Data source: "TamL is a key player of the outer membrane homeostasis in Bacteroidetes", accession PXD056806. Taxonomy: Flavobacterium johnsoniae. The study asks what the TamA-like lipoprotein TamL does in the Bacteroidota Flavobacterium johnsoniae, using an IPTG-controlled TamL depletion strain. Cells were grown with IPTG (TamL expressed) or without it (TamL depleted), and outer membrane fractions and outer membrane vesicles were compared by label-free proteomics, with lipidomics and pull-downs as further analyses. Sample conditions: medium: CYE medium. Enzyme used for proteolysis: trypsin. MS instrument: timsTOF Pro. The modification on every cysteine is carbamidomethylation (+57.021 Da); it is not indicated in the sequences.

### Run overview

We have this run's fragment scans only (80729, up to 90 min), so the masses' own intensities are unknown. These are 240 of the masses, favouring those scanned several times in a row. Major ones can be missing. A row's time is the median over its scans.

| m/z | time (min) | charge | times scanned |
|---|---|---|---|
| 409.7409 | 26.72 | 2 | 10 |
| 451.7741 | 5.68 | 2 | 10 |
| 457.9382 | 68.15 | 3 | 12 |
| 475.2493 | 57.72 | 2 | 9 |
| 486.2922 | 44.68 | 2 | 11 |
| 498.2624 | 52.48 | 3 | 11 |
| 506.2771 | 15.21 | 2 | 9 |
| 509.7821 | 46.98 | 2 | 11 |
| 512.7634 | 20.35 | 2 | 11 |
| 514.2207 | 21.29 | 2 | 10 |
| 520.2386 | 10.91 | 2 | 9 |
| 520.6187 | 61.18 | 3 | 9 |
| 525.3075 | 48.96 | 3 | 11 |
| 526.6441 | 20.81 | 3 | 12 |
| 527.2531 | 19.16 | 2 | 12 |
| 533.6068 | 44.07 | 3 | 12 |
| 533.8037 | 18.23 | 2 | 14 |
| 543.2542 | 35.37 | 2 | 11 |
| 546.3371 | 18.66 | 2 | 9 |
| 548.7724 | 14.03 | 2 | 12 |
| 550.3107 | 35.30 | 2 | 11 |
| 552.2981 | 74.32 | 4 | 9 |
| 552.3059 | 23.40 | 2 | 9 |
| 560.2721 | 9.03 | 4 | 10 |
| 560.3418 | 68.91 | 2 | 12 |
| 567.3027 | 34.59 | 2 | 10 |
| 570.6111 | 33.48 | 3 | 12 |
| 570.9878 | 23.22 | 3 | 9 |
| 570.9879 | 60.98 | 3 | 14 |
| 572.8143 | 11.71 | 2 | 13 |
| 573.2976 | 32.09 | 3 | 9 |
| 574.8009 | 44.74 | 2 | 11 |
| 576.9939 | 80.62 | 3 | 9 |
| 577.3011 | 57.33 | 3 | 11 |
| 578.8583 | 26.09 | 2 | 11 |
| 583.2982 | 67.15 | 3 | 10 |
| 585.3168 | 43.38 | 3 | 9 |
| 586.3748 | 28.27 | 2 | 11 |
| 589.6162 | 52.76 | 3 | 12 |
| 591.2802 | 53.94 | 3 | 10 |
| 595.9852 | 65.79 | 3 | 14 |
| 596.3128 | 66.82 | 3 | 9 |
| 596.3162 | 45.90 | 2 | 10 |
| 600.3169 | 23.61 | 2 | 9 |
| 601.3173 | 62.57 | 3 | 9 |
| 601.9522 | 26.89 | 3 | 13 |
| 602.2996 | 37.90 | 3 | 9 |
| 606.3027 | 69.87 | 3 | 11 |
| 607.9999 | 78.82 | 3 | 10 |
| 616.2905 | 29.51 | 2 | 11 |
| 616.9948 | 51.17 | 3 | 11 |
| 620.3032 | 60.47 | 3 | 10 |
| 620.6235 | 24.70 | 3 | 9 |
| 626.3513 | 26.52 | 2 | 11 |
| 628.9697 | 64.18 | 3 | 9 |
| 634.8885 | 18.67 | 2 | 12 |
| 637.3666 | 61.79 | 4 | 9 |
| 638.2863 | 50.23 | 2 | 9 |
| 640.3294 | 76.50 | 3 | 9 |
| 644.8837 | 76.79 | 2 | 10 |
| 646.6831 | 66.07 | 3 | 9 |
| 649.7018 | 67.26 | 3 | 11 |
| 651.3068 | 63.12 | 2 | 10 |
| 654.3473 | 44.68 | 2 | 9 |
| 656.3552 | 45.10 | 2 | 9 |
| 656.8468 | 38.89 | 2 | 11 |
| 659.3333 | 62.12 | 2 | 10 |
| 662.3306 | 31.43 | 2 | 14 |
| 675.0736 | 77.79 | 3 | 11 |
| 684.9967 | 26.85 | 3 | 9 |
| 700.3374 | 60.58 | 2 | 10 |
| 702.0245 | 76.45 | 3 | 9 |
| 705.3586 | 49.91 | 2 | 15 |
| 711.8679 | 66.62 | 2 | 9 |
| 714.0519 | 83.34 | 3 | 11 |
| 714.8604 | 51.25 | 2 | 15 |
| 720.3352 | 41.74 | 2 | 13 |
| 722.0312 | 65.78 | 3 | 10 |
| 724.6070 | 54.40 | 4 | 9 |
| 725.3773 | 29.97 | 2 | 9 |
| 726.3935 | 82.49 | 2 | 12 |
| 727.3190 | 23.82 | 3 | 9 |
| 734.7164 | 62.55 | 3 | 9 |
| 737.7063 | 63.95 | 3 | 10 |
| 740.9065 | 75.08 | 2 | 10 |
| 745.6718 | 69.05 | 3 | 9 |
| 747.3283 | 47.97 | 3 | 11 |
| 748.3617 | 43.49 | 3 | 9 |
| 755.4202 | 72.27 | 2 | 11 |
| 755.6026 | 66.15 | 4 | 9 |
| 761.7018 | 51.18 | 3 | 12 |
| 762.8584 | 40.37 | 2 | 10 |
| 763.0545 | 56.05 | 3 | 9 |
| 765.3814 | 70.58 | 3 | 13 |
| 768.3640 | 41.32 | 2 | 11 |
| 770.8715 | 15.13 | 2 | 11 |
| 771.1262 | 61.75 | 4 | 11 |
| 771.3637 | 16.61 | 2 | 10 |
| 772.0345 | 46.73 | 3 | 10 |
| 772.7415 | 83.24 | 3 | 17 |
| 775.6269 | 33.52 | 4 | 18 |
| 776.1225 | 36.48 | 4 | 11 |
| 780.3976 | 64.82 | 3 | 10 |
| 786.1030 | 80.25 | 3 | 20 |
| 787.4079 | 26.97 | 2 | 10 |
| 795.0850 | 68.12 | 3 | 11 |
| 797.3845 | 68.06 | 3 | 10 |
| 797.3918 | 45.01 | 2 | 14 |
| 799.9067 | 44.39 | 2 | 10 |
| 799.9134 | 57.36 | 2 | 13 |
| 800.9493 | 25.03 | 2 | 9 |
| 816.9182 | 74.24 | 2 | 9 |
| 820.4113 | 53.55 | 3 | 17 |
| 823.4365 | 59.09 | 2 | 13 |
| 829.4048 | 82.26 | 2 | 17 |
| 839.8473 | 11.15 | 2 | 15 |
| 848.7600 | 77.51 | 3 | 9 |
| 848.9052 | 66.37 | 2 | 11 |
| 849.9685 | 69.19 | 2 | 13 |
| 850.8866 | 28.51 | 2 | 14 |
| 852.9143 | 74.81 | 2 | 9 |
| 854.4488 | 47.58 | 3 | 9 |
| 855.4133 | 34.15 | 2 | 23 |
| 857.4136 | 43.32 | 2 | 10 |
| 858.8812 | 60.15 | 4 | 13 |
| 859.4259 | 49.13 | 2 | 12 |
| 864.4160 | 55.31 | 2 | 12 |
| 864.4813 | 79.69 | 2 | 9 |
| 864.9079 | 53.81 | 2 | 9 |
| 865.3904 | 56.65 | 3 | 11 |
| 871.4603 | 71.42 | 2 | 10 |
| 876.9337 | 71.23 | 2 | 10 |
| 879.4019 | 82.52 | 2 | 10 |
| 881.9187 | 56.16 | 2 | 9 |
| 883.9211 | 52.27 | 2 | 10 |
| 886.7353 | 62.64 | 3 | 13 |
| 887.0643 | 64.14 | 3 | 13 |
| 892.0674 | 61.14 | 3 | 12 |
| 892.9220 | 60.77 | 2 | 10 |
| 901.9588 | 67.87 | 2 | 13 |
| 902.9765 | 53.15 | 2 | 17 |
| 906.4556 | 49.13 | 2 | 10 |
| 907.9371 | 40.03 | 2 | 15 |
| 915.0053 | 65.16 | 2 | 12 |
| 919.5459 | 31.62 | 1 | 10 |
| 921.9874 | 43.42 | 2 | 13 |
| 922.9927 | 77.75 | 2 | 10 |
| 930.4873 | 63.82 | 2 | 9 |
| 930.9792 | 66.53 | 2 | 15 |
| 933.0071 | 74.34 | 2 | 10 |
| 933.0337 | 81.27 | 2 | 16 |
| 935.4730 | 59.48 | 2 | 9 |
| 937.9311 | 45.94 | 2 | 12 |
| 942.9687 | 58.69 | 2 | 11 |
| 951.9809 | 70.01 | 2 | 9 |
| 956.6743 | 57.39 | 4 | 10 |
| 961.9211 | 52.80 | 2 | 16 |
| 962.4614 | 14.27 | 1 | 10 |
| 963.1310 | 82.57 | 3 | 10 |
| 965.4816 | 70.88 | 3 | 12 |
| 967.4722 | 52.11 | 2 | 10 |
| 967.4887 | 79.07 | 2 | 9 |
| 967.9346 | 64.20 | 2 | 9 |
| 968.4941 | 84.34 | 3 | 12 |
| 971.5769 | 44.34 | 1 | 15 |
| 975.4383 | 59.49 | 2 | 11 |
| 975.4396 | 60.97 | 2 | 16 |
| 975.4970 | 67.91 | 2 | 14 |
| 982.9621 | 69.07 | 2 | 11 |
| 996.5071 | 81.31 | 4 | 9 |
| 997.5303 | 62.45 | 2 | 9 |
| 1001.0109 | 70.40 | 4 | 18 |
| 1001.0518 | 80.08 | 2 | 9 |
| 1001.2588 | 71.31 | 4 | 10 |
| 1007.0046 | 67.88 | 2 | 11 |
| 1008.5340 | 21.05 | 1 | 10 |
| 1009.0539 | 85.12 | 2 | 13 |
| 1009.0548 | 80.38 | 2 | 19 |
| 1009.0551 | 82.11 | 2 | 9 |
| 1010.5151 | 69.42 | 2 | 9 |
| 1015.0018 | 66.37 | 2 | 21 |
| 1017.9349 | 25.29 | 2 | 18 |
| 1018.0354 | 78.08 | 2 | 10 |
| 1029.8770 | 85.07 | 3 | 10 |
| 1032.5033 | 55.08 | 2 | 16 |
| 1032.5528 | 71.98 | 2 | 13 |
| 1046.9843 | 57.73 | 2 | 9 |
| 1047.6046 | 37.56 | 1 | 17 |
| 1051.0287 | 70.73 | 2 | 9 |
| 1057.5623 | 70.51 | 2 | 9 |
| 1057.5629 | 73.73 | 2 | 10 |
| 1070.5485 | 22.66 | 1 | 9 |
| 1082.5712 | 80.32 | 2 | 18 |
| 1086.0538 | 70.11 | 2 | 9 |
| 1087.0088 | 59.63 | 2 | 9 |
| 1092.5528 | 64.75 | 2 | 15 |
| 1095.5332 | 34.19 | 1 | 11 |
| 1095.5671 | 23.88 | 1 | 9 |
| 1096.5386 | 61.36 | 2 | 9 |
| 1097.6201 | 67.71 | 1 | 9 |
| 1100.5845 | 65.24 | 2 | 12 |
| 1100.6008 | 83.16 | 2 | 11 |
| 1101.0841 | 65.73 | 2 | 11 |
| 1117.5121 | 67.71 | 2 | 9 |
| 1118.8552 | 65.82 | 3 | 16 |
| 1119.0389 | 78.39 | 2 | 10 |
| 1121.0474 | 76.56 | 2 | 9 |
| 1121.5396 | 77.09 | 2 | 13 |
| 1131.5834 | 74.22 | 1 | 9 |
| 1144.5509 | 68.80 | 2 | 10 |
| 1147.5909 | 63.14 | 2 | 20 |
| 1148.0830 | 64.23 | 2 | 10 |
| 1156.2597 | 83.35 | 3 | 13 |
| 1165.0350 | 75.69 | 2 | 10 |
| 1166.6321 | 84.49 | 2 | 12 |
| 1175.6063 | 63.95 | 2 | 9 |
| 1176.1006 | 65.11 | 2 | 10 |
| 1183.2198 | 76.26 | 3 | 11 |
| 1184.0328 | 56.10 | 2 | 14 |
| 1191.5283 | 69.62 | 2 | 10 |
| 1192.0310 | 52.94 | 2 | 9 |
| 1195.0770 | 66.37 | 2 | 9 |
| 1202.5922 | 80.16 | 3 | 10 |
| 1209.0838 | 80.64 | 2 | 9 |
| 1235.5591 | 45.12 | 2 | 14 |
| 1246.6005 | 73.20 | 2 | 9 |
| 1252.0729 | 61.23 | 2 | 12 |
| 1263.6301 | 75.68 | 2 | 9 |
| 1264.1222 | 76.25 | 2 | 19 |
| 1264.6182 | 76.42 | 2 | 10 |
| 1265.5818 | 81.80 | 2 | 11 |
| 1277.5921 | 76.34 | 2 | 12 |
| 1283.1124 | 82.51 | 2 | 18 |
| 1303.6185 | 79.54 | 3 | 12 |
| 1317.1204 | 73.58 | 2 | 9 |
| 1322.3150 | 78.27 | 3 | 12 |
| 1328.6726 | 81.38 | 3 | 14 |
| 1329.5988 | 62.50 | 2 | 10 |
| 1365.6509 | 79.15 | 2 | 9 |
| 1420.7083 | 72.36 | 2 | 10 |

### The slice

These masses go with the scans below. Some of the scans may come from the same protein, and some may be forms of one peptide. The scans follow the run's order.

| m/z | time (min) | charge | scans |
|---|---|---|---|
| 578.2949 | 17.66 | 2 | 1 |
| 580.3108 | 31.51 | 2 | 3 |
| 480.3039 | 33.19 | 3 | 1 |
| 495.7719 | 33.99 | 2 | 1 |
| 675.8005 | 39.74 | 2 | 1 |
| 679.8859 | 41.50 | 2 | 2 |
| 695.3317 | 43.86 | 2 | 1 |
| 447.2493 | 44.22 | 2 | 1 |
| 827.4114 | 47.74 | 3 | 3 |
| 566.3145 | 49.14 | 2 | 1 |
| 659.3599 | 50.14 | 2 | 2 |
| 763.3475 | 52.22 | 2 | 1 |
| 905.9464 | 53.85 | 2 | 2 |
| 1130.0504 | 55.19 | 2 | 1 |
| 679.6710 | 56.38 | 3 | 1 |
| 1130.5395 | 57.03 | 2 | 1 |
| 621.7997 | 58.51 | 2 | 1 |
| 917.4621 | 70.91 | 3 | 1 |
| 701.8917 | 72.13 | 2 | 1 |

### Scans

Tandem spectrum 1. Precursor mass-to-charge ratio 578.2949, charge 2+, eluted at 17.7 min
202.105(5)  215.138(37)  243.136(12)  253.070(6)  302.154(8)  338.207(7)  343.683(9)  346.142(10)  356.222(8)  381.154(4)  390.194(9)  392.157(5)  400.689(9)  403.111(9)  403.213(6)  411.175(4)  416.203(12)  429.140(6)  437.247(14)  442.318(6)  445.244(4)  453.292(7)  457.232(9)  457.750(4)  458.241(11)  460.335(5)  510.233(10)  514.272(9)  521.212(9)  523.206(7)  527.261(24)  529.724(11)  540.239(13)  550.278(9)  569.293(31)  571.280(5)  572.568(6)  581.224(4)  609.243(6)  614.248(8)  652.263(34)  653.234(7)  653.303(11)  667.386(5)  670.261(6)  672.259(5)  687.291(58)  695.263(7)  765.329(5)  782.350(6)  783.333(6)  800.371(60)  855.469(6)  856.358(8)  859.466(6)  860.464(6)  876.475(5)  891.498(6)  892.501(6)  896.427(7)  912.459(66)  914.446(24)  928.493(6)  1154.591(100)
Assigned peaks: 390.194 (y3+ +ENK); 527.261 (y4+ +H); 687.291 (y5+ +C); 800.371 (y6+ +L); 400.689 (y6++); 457.232 (y7++ +I); 243.136 (b2+ +EI); 356.222 (b3+ +I); 510.233 (y4-NH3+); 670.261 (y5-NH3+); 782.350 (y6-H2O+); 783.333 (y6-NH3+); 896.427 (y7-NH3+); 338.207 (b3-H2O+); 215.138 (a2+); 569.293 (precursor-H2O++); 381.154 (int HEN)
Possible peptides: {"EIILCHENK": "near certain"}
Source protein: Lon protease (lon, A5FG89)

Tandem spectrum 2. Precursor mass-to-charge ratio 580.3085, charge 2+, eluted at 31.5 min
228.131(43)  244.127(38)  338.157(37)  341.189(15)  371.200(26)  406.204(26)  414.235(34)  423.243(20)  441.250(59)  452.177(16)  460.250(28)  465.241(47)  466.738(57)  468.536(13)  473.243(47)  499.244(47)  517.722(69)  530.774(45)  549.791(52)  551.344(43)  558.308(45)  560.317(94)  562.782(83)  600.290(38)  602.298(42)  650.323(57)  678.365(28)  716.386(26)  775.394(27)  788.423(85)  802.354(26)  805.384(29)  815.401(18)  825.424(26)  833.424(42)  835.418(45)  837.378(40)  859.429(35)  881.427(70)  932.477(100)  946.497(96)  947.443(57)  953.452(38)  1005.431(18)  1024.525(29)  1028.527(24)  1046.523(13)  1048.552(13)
Assigned peaks: 560.317 (y4+); 788.423 (y6+ +ID); 932.477 (y8+ +GS); 466.738 (y8++); 1046.523 (y9+ +N); 228.131 (b2+ +LN); 600.290 (b6+); 1028.527 (y9-H2O+); 859.429 (b8-NH3+)
Possible peptides: {"LNGSIDLYHK": "very likely"}
Source protein: SusC-like TonB-dependent receptor (Fjoh_3802, A5FDB2)

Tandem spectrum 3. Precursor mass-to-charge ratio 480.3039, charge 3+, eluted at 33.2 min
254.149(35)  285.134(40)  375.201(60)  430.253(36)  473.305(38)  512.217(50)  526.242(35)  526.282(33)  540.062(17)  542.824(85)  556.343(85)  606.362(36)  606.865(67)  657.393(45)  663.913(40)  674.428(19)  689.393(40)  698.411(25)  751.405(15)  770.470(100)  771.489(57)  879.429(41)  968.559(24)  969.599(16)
Assigned peaks: 473.305 (y4+); 770.470 (y7+ +PVT); 969.599 (y9+ +AK); 542.824 (y10++ +D); 606.865 (y11++ +K); 556.343 (y5-H2O+)
Possible peptides: {"LLKDAKPVTINVK": "very likely"}
Source protein: SusC-like TonB-dependent receptor (Fjoh_3802, A5FDB2)

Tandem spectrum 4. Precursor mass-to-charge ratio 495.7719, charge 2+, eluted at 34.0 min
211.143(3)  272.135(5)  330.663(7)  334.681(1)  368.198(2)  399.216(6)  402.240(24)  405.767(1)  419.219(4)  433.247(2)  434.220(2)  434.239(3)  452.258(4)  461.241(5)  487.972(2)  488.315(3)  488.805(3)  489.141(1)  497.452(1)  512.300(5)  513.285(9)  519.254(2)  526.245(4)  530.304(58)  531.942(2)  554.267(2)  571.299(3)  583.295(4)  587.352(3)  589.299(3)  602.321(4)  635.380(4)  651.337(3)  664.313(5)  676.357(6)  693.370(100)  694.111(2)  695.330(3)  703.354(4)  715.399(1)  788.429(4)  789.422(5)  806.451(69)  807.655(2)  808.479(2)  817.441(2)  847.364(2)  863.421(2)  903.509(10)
Assigned peaks: 530.304 (y4+); 693.370 (y5+ +Y); 806.451 (y6+ +L); 903.509 (y7+ +P); 452.258 (y7++); 461.241 (b4+); 589.299 (b5+ +Q); 272.135 (y2-NH3+); 513.285 (y4-NH3+); 789.422 (y6-NH3+); 433.247 (a4+); 211.143 (int PL); 519.254 (int YQLN)
Possible peptides: {"SPLYQLNR": "near certain"}
Source protein: SusC-like TonB-dependent receptor (Fjoh_3802, A5FDB2)

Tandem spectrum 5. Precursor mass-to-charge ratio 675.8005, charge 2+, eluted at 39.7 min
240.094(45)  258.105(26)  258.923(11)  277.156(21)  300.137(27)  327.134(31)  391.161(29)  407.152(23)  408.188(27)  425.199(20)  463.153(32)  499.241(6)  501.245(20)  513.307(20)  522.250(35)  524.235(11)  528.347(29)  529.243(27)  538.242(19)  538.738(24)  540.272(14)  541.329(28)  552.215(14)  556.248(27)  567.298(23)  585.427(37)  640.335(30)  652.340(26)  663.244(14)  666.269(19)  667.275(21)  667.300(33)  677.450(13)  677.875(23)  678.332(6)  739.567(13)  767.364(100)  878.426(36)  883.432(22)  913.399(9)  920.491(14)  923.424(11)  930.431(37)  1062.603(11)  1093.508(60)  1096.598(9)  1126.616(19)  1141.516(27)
Assigned peaks: 652.340 (y5+); 767.364 (y6+ +D); 930.431 (y7+ +Y); 1093.508 (y8+ +Y); 258.105 (b2+ +EQ); 408.188 (y3-NH3+); 913.399 (y7-NH3+); 538.242 (y8-H2O++); 538.738 (y8-NH3++); 240.094 (b2-H2O+); 667.300 (precursor-NH3++)
Possible peptides: {"EQYYDINSYR": "very likely"}
Source protein: SusC-like TonB-dependent receptor (Fjoh_3802, A5FDB2)

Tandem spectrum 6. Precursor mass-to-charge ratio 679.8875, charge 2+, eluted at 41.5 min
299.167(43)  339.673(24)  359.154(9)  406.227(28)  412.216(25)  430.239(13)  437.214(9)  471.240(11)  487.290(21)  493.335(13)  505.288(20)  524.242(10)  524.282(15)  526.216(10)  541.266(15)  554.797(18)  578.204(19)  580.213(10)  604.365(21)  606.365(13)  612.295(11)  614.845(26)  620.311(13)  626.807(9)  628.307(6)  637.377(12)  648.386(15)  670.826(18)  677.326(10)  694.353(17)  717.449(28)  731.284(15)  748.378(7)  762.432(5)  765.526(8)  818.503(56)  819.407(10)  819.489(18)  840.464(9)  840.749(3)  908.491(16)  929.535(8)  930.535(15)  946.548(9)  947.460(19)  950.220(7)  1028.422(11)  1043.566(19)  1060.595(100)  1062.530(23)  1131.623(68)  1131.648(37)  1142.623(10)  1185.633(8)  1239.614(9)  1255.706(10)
Assigned peaks: 406.227 (y4+); 604.365 (y6+ +VV); 717.449 (y7+ +I); 818.503 (y8+ +T); 946.548 (y9+ +Q); 1060.595 (y10+ +N); 1131.648 (y11+ +A); 299.167 (b3+ +NLA); 541.266 (b5+ +NQ); 487.290 (y5-H2O+); 929.535 (y9-NH3+); 1043.566 (y10-NH3+); 524.242 (b5-NH3+)
Possible peptides: {"NLANQTIVVTASK": "near certain"}
Source protein: SusC-like TonB-dependent receptor (Fjoh_3802, A5FDB2)

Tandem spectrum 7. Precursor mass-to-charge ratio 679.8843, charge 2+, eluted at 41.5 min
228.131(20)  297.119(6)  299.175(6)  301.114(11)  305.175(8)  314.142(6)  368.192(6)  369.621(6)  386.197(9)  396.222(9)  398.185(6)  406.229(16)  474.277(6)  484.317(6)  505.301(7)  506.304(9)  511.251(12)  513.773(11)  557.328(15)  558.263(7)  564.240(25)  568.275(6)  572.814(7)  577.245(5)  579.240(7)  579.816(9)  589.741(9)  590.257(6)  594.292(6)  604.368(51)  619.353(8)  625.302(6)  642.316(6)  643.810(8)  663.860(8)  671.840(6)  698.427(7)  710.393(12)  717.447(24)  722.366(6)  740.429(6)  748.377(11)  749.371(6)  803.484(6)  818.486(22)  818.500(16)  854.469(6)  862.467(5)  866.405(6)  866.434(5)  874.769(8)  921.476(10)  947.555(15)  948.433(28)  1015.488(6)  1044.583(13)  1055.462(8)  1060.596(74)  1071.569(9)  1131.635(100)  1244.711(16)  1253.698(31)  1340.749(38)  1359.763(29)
Same precursor as scan 6 and at about the same time. The peaks in common include that scan's b3+, y4+, y6+, y7+, y8+, y10+ and y11+.
Assigned peaks: 406.229 (y4+); 505.301 (y5+ +V); 604.368 (y6+ +V); 717.447 (y7+ +I); 818.500 (y8+ +T); 1060.596 (y10+ +NQ); 1131.635 (y11+ +A); 1244.711 (y12+ +L); 228.131 (b2+ +NL); 299.175 (b3+ +A); 642.316 (b6+ +NQT); 854.469 (b8+ +IV); 625.302 (b6-NH3+); 314.142 (int ANQ)
Possible peptides: {"NLANQTIVVTASK": "near certain"}
Source protein: SusC-like TonB-dependent receptor (Fjoh_3802, A5FDB2)

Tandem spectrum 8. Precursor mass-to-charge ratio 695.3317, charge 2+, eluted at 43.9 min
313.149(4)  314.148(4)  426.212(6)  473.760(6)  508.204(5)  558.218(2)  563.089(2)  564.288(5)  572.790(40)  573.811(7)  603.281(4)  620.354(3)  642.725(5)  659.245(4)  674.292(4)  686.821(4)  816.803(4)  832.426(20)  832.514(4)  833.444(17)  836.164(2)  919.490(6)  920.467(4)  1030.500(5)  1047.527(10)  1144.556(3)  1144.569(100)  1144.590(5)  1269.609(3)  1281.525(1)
Assigned peaks: 620.354 (y5+); 832.426 (y7+ +PD); 1047.527 (y9+ +QS); 1144.569 (y10+ +P); 572.790 (y10++); 1030.500 (y9-NH3+); 564.288 (y10-NH3++); 686.821 (precursor-NH3++); 313.149 (int PQS)
Possible peptides: {"MNPQSPDFGIQR": "very likely"}
Source protein: Lon protease (lon, A5FG89)

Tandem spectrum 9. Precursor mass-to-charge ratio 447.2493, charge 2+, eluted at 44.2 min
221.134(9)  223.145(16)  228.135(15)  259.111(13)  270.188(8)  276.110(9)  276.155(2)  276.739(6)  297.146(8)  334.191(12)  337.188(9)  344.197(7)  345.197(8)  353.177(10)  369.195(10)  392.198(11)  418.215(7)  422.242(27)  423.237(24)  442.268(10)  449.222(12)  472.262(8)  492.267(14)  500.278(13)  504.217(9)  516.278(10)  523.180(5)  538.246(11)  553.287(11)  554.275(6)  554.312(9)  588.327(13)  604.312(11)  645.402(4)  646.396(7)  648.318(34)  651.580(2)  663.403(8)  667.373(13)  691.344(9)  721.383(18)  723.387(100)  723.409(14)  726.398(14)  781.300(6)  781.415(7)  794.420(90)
Assigned peaks: 422.242 (y3+ +FQK); 553.287 (y4+ +M); 723.387 (y6+ +GL); 794.420 (y7+ +A); 228.135 (b3+ +VAG); 472.262 (b5+ +LM); 449.222 (int GLMF)
Possible peptides: {"VAGLMFQK": "near certain"}
Source protein: SusC-like TonB-dependent receptor (Fjoh_3802, A5FDB2)

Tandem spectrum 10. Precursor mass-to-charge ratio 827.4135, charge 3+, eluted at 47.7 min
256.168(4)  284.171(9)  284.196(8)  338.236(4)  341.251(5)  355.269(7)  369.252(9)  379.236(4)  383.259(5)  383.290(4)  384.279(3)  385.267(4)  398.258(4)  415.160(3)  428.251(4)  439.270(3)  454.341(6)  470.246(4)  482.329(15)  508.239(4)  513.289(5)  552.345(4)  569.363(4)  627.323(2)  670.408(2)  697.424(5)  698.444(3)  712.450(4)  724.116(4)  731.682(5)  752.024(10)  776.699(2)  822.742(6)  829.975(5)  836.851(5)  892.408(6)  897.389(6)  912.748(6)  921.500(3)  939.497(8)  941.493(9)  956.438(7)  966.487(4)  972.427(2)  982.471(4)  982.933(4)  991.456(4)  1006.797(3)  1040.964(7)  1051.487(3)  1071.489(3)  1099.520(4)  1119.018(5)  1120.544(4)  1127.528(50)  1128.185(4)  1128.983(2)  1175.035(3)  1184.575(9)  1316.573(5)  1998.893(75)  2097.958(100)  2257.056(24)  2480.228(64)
Assigned peaks: 284.171 (y2+ +HK); 939.497 (y8+); 470.246 (y8++); 892.408 (y15++); 956.438 (y16++ +Q); 1998.893 (y17+ +S); 2097.958 (y18+ +V); 1127.528 (y20++ +GV); 752.024 (y20+++); 284.196 (b3+ +IIG); 383.259 (b4+ +V); 482.329 (b5+ +V); 569.363 (b6+ +S); 697.424 (b7+ +Q); 1040.964 (y18-NH3++); 1119.018 (y20-NH3++); 355.269 (a4+); 454.341 (a5+); 2480.228 (precursor+); 256.168 (int GVV); 369.252 (int IGVV); 428.251 (int VSQI)
Possible peptides: {"IIGVVSQINEEDEDPSKDDIHK": "very likely"}
Source protein: Lon protease (lon, A5FG89)

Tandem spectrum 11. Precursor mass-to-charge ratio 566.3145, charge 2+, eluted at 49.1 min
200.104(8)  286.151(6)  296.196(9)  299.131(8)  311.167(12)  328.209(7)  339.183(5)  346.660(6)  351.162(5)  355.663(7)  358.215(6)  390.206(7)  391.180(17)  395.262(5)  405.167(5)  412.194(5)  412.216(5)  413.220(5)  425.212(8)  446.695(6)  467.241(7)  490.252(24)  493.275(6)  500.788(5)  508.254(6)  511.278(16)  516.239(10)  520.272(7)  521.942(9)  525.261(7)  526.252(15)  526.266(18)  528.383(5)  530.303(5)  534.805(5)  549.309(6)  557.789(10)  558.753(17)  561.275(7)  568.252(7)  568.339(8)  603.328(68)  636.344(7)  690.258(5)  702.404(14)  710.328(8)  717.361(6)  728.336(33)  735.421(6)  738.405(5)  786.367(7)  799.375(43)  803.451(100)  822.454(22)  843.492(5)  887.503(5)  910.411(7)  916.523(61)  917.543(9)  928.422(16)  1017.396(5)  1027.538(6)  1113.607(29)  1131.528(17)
Assigned peaks: 391.180 (y3+ +EDK); 490.252 (y4+ +V); 603.328 (y5+ +I); 702.404 (y6+ +V); 803.451 (y7+ +T); 916.523 (y8+ +L); 500.788 (y9-NH3++); 311.167 (b3-H2O+); 412.216 (b4-H2O+); 511.278 (b5-H2O+)
Possible peptides: {"NTLTVIVEDK": "near certain"}
Source protein: SusC-like TonB-dependent receptor (Fjoh_3802, A5FDB2)

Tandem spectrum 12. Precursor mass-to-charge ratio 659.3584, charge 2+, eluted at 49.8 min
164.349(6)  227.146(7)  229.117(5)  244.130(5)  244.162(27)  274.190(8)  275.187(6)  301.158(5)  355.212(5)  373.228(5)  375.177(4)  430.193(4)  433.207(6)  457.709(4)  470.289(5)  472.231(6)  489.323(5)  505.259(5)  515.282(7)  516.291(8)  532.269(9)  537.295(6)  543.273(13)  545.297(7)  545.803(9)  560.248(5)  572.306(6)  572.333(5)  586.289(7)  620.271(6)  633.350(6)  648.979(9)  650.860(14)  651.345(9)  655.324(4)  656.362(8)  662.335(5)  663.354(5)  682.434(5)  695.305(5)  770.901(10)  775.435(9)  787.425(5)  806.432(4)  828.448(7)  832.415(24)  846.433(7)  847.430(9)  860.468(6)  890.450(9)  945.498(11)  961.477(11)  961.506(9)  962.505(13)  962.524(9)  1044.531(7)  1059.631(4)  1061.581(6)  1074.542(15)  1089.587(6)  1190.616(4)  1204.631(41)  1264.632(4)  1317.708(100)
Assigned peaks: 244.162 (y2+ +PK); 515.282 (y5+ +GVD); 775.435 (y7+ +LF); 890.450 (y8+ +D); 961.506 (y9+ +A); 1089.587 (y10+ +K); 545.297 (y10++); 1204.631 (y11+ +D); 229.117 (b2+ +ID); 543.273 (b5+ +KAD); 656.362 (b6+ +L); 860.468 (b8+ +FG); 1074.542 (b10+ +VD); 1317.708 (precursor+); 430.193 (int DKAD); 433.207 (int DLFG); 545.803 (y10++ isotope)
Possible peptides: {"IDKADLFGVDPK": "near certain"}
Source protein: SusC-like TonB-dependent receptor (Fjoh_3802, A5FDB2)

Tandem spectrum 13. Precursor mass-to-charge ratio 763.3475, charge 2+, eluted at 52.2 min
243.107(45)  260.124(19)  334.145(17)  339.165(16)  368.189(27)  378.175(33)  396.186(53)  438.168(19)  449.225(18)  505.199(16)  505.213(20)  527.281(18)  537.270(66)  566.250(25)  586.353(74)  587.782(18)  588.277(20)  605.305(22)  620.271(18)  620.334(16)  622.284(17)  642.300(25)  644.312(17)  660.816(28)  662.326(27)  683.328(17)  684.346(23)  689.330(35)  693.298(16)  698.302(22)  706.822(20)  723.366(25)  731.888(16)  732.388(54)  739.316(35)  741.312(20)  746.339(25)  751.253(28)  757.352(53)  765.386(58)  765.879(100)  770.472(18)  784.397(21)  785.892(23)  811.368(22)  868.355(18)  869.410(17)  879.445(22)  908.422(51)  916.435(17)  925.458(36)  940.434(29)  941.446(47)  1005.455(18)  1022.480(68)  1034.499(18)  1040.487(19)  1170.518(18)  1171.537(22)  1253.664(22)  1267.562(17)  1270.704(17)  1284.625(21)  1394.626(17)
Assigned peaks: 537.270 (y5+); 908.422 (y8+ +NQE); 1170.518 (y10+ +DF); 642.300 (y11++ +L); 243.107 (b2+ +NQ); 1394.626 (y12-NH3+); 339.165 (b3-NH3+)
Possible peptides: {"NQLDFNQEFADGK": "very likely"}
Source protein: SusC-like TonB-dependent receptor (Fjoh_3802, A5FDB2)

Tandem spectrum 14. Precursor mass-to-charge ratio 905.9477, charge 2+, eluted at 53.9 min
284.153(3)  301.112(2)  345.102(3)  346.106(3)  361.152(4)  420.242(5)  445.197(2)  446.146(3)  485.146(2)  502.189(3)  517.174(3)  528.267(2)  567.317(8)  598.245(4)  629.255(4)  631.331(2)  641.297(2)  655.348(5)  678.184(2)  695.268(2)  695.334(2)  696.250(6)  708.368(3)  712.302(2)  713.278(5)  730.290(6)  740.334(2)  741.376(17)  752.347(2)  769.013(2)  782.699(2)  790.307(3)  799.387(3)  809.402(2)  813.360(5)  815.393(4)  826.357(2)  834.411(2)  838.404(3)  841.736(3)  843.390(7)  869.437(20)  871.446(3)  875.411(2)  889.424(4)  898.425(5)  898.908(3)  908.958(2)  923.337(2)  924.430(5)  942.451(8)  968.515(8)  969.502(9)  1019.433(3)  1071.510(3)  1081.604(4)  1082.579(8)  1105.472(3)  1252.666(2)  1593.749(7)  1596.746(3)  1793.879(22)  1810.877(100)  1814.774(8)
Assigned peaks: 420.242 (y4+); 567.317 (y5+ +F); 741.376 (y7+ +SS); 869.437 (y8+ +Q); 968.515 (y9+ +V); 1081.604 (y10+ +L); 1252.666 (y12+ +GN); 1596.746 (y15+ +DDN); 445.197 (b4+); 730.290 (b7+ +NGN); 843.390 (b8+ +L); 942.451 (b9+ +V); 598.245 (b6-H2O+); 712.302 (b7-H2O+); 713.278 (b7-NH3+); 826.357 (b8-NH3+); 924.430 (b9-H2O+); 815.393 (a8+); 1810.877 (precursor+); 345.102 (int DDN)
Possible peptides: {"ITDDNGNLVQSSFSSVK": "near certain"}
Source protein: SusC-like TonB-dependent receptor (Fjoh_3802, A5FDB2)

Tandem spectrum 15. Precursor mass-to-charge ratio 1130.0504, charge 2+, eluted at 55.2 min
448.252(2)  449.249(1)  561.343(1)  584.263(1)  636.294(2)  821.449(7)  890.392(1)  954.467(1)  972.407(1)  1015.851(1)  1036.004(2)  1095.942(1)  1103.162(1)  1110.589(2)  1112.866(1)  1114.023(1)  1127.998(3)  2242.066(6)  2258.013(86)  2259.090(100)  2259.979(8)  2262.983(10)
Assigned peaks: 448.252 (y4+); 561.343 (y5+ +I); 821.449 (y7+ +PY); 1110.589 (y10+ +STT); 954.467 (y18++); 1036.004 (y19++ +Y); 636.294 (b6+); 2259.090 (precursor+)
Possible peptides: {"STYGINGNVDQSTTPYITATR": "very likely"}
Source protein: SusC-like TonB-dependent receptor (Fjoh_3802, A5FDB2)

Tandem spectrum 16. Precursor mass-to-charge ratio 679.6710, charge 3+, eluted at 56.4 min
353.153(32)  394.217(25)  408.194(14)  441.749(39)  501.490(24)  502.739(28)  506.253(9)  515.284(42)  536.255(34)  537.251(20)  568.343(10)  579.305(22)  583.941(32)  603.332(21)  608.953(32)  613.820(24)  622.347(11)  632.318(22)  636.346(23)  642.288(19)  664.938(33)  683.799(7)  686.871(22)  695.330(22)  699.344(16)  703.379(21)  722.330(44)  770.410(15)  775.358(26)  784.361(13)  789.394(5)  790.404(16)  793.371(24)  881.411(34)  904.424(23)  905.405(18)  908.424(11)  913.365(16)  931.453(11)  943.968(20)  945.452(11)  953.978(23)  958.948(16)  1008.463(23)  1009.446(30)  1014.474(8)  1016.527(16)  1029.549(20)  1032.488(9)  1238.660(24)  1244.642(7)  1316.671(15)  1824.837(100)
Assigned peaks: 408.194 (y3+ +CTK); 536.255 (y4+ +Q); 722.330 (y5+ +W); 793.371 (y6+ +A); 1008.463 (y8+ +QS); 1824.837 (y15+); 608.953 (y15+++); 1029.549 (b9+); 515.284 (b9++); 579.305 (b10++ +Q); 1244.642 (b11+ +S); 353.153 (y5-NH3++); 775.358 (y6-H2O+); 904.424 (y15-NH3++); 441.749 (b8-H2O++); 613.820 (b11-H2O++)
Possible peptides: {"LVMKPSPFEQSAWQCTK": "very likely"}
Source protein: Glycosidase (BKM63_11275, A0A1J7BU22)

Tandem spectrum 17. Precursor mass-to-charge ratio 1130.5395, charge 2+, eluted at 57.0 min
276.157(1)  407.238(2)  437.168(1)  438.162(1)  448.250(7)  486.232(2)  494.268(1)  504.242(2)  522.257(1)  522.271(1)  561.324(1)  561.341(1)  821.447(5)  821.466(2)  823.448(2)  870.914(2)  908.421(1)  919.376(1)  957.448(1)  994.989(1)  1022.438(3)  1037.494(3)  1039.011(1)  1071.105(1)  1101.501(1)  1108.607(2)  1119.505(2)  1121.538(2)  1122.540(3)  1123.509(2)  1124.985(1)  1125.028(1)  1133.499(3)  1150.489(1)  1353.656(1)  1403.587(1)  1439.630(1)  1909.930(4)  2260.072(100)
Against scan 15, the neutral mass is about 0.98 Da heavier. Recurring here: that scan's y4+, y5+ and y7+.
Assigned peaks: 448.250 (y4+); 561.341 (y5+ +I); 821.447 (y7+ +PY); 1353.656 (y12+); 522.257 (b5+); 1022.438 (b10+); 1150.489 (b11+ +Q); 1439.630 (b14+ +STT); 504.242 (b5-H2O+); 1121.538 (precursor-H2O++); 2260.072 (precursor+)
Possible peptides: {"STYGIN(+0.98)GNVDQSTTPYITATR": "likely", "STYGINGN(+0.98)VDQSTTPYITATR": "long shot"}
These differ only in where the modification sits.
Source protein: SusC-like TonB-dependent receptor (Fjoh_3802, A5FDB2)

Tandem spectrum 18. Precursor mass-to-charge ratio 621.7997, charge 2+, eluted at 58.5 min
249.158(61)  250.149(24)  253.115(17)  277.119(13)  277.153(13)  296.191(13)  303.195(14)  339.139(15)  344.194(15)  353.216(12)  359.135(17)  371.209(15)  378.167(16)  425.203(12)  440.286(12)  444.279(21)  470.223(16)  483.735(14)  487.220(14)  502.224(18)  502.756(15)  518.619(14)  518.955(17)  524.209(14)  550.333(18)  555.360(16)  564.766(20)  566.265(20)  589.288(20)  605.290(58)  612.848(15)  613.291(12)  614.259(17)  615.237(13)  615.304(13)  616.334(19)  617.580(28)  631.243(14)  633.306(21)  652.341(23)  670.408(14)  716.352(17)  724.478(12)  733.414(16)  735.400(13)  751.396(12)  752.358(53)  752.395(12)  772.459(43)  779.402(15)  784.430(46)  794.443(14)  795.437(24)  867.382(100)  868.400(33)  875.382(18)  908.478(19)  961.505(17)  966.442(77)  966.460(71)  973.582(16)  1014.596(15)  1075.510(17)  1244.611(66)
Assigned peaks: 605.290 (y5+); 752.358 (y6+ +F); 867.382 (y7+ +D); 966.460 (y8+ +V); 483.735 (y8++); 277.153 (b2+ +LY); 344.194 (y3-NH3+); 249.158 (a2+); 613.291 (precursor-NH3++); 378.167 (int YVD)
Possible peptides: {"LYVDFDESVR": "very likely"}
Source protein: SusC-like TonB-dependent receptor (Fjoh_3802, A5FDB2)

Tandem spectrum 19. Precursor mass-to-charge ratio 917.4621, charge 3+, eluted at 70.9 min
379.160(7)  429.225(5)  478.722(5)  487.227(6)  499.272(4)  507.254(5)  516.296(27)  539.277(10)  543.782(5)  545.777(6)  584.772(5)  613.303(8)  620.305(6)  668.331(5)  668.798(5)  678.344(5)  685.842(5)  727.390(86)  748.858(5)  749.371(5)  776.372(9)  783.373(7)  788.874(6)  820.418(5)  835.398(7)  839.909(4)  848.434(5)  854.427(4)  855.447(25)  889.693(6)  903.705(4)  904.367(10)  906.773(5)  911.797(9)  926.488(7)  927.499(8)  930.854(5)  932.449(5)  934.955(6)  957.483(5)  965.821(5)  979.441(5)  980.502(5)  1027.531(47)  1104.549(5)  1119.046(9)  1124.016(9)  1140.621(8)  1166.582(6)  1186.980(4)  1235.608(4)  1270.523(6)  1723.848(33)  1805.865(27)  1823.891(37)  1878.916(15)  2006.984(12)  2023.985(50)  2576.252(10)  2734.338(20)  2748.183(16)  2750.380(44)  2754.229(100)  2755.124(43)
Assigned peaks: 516.296 (y4+); 727.390 (y6+ +PN); 855.447 (y7+ +Q); 926.488 (y8+ +A); 1027.531 (y9+ +T); 1140.621 (y10+ +I); 613.303 (b5+); 776.372 (b6+ +Y); 1104.549 (b9+ +QSL); 748.858 (b12++ +QYT); 1723.848 (b14+ +NI); 2023.985 (b17+ +TAQ); 1166.582 (b20++ +PNP); 2576.252 (b22+ +ML); 499.272 (y4-NH3+); 487.227 (b8-H2O++); 1878.916 (b16-NH3+); 2006.984 (b17-NH3+); 911.797 (precursor-NH3+++); 2750.380 (precursor+); 379.160 (int YQS); 927.499 (y8+ isotope)
Possible peptides: {"RNDNLYQSLQYTNITAQPNPMLR": "near certain"}
Source protein: SusC-like TonB-dependent receptor (Fjoh_3802, A5FDB2)

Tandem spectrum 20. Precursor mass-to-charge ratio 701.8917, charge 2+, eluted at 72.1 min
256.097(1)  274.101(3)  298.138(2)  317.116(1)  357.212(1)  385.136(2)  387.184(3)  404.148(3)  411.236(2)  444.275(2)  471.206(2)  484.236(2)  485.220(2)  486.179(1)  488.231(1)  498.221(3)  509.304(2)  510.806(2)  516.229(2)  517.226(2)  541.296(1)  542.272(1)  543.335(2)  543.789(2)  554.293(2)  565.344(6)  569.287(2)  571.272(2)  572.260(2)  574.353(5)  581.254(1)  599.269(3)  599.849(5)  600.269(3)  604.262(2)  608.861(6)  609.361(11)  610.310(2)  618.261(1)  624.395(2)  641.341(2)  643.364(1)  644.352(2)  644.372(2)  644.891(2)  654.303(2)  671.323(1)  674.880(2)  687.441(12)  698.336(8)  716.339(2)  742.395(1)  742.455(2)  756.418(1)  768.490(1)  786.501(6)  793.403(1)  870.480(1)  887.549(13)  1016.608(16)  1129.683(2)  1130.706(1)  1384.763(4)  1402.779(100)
Assigned peaks: 574.353 (y5+); 687.441 (y6+ +L); 786.501 (y7+ +V); 887.549 (y8+ +T); 444.275 (y8++); 1016.608 (y9+ +E); 1129.683 (y10+ +L); 565.344 (y10++); 608.861 (y11++ +S); 644.372 (y12++ +A); 274.101 (b3+ +DAS); 387.184 (b4+ +L); 516.229 (b5+ +E); 716.339 (b7+ +TV); 543.789 (b10++ +LKE); 768.490 (y7-H2O+); 599.849 (y11-H2O++); 256.097 (b3-H2O+); 498.221 (b5-H2O+); 599.269 (b6-H2O+); 698.336 (b7-H2O+); 488.231 (a5+); 1402.779 (precursor+); 357.212 (int KEV)
Possible peptides: {"DASLETVLKEVAK": "near certain"}
Source protein: SusC-like TonB-dependent receptor (Fjoh_3802, A5FDB2)

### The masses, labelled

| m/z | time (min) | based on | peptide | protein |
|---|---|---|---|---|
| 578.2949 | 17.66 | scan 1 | EIILCHENK | lon |
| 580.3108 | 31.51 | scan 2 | LNGSIDLYHK | SusC-like TonB-dependent receptor (A5FDB2) |
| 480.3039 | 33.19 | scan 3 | LLKDAKPVTINVK | SusC-like TonB-dependent receptor (A5FDB2) |
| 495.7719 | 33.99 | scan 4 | SPLYQLNR | SusC-like TonB-dependent receptor (A5FDB2) |
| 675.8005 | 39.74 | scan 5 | EQYYDINSYR | SusC-like TonB-dependent receptor (A5FDB2) |
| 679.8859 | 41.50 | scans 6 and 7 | NLANQTIVVTASK | SusC-like TonB-dependent receptor (A5FDB2) |
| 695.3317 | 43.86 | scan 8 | MNPQSPDFGIQR | lon |
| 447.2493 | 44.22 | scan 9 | VAGLMFQK | SusC-like TonB-dependent receptor (A5FDB2) |
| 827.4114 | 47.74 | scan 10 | IIGVVSQINEEDEDPSKDDIHK | lon |
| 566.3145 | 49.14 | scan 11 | NTLTVIVEDK | SusC-like TonB-dependent receptor (A5FDB2) |
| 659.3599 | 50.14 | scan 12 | IDKADLFGVDPK | SusC-like TonB-dependent receptor (A5FDB2) |
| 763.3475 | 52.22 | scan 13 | NQLDFNQEFADGK | SusC-like TonB-dependent receptor (A5FDB2) |
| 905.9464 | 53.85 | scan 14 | ITDDNGNLVQSSFSSVK | SusC-like TonB-dependent receptor (A5FDB2) |
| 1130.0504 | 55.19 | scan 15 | STYGINGNVDQSTTPYITATR | SusC-like TonB-dependent receptor (A5FDB2) |
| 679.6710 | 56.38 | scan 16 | LVMKPSPFEQSAWQCTK | Glycosidase (A0A1J7BU22) |
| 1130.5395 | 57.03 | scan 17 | STYGIN(+0.98)GNVDQSTTPYITATR (site uncertain) | SusC-like TonB-dependent receptor (A5FDB2) |
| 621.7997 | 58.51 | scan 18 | LYVDFDESVR | SusC-like TonB-dependent receptor (A5FDB2) |
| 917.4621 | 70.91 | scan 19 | RNDNLYQSLQYTNITAQPNPMLR | SusC-like TonB-dependent receptor (A5FDB2) |
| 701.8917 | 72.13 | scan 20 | DASLETVLKEVAK | SusC-like TonB-dependent receptor (A5FDB2) |

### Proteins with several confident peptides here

- Scans 1, 8 and 10: 3 peptides of Lon protease (lon, A5FG89). These scans cover residues 82-103, 315-326 and 767-775 of its 817 residues.
- Scans 2, 3, 4, 5, 6, 7, 9, 11, 12, 13, 14, 15, 17, 18, 19 and 20: 14 peptides of SusC-like TonB-dependent receptor (Fjoh_3802, A5FDB2). These scans cover residues 50-62, 74-86, 106-118, 194-203, 251-258, 405-412, 533-549, 625-634, 678-690, 785-796, 830-873, 893-902 and 1108-1117 of its 1211 residues.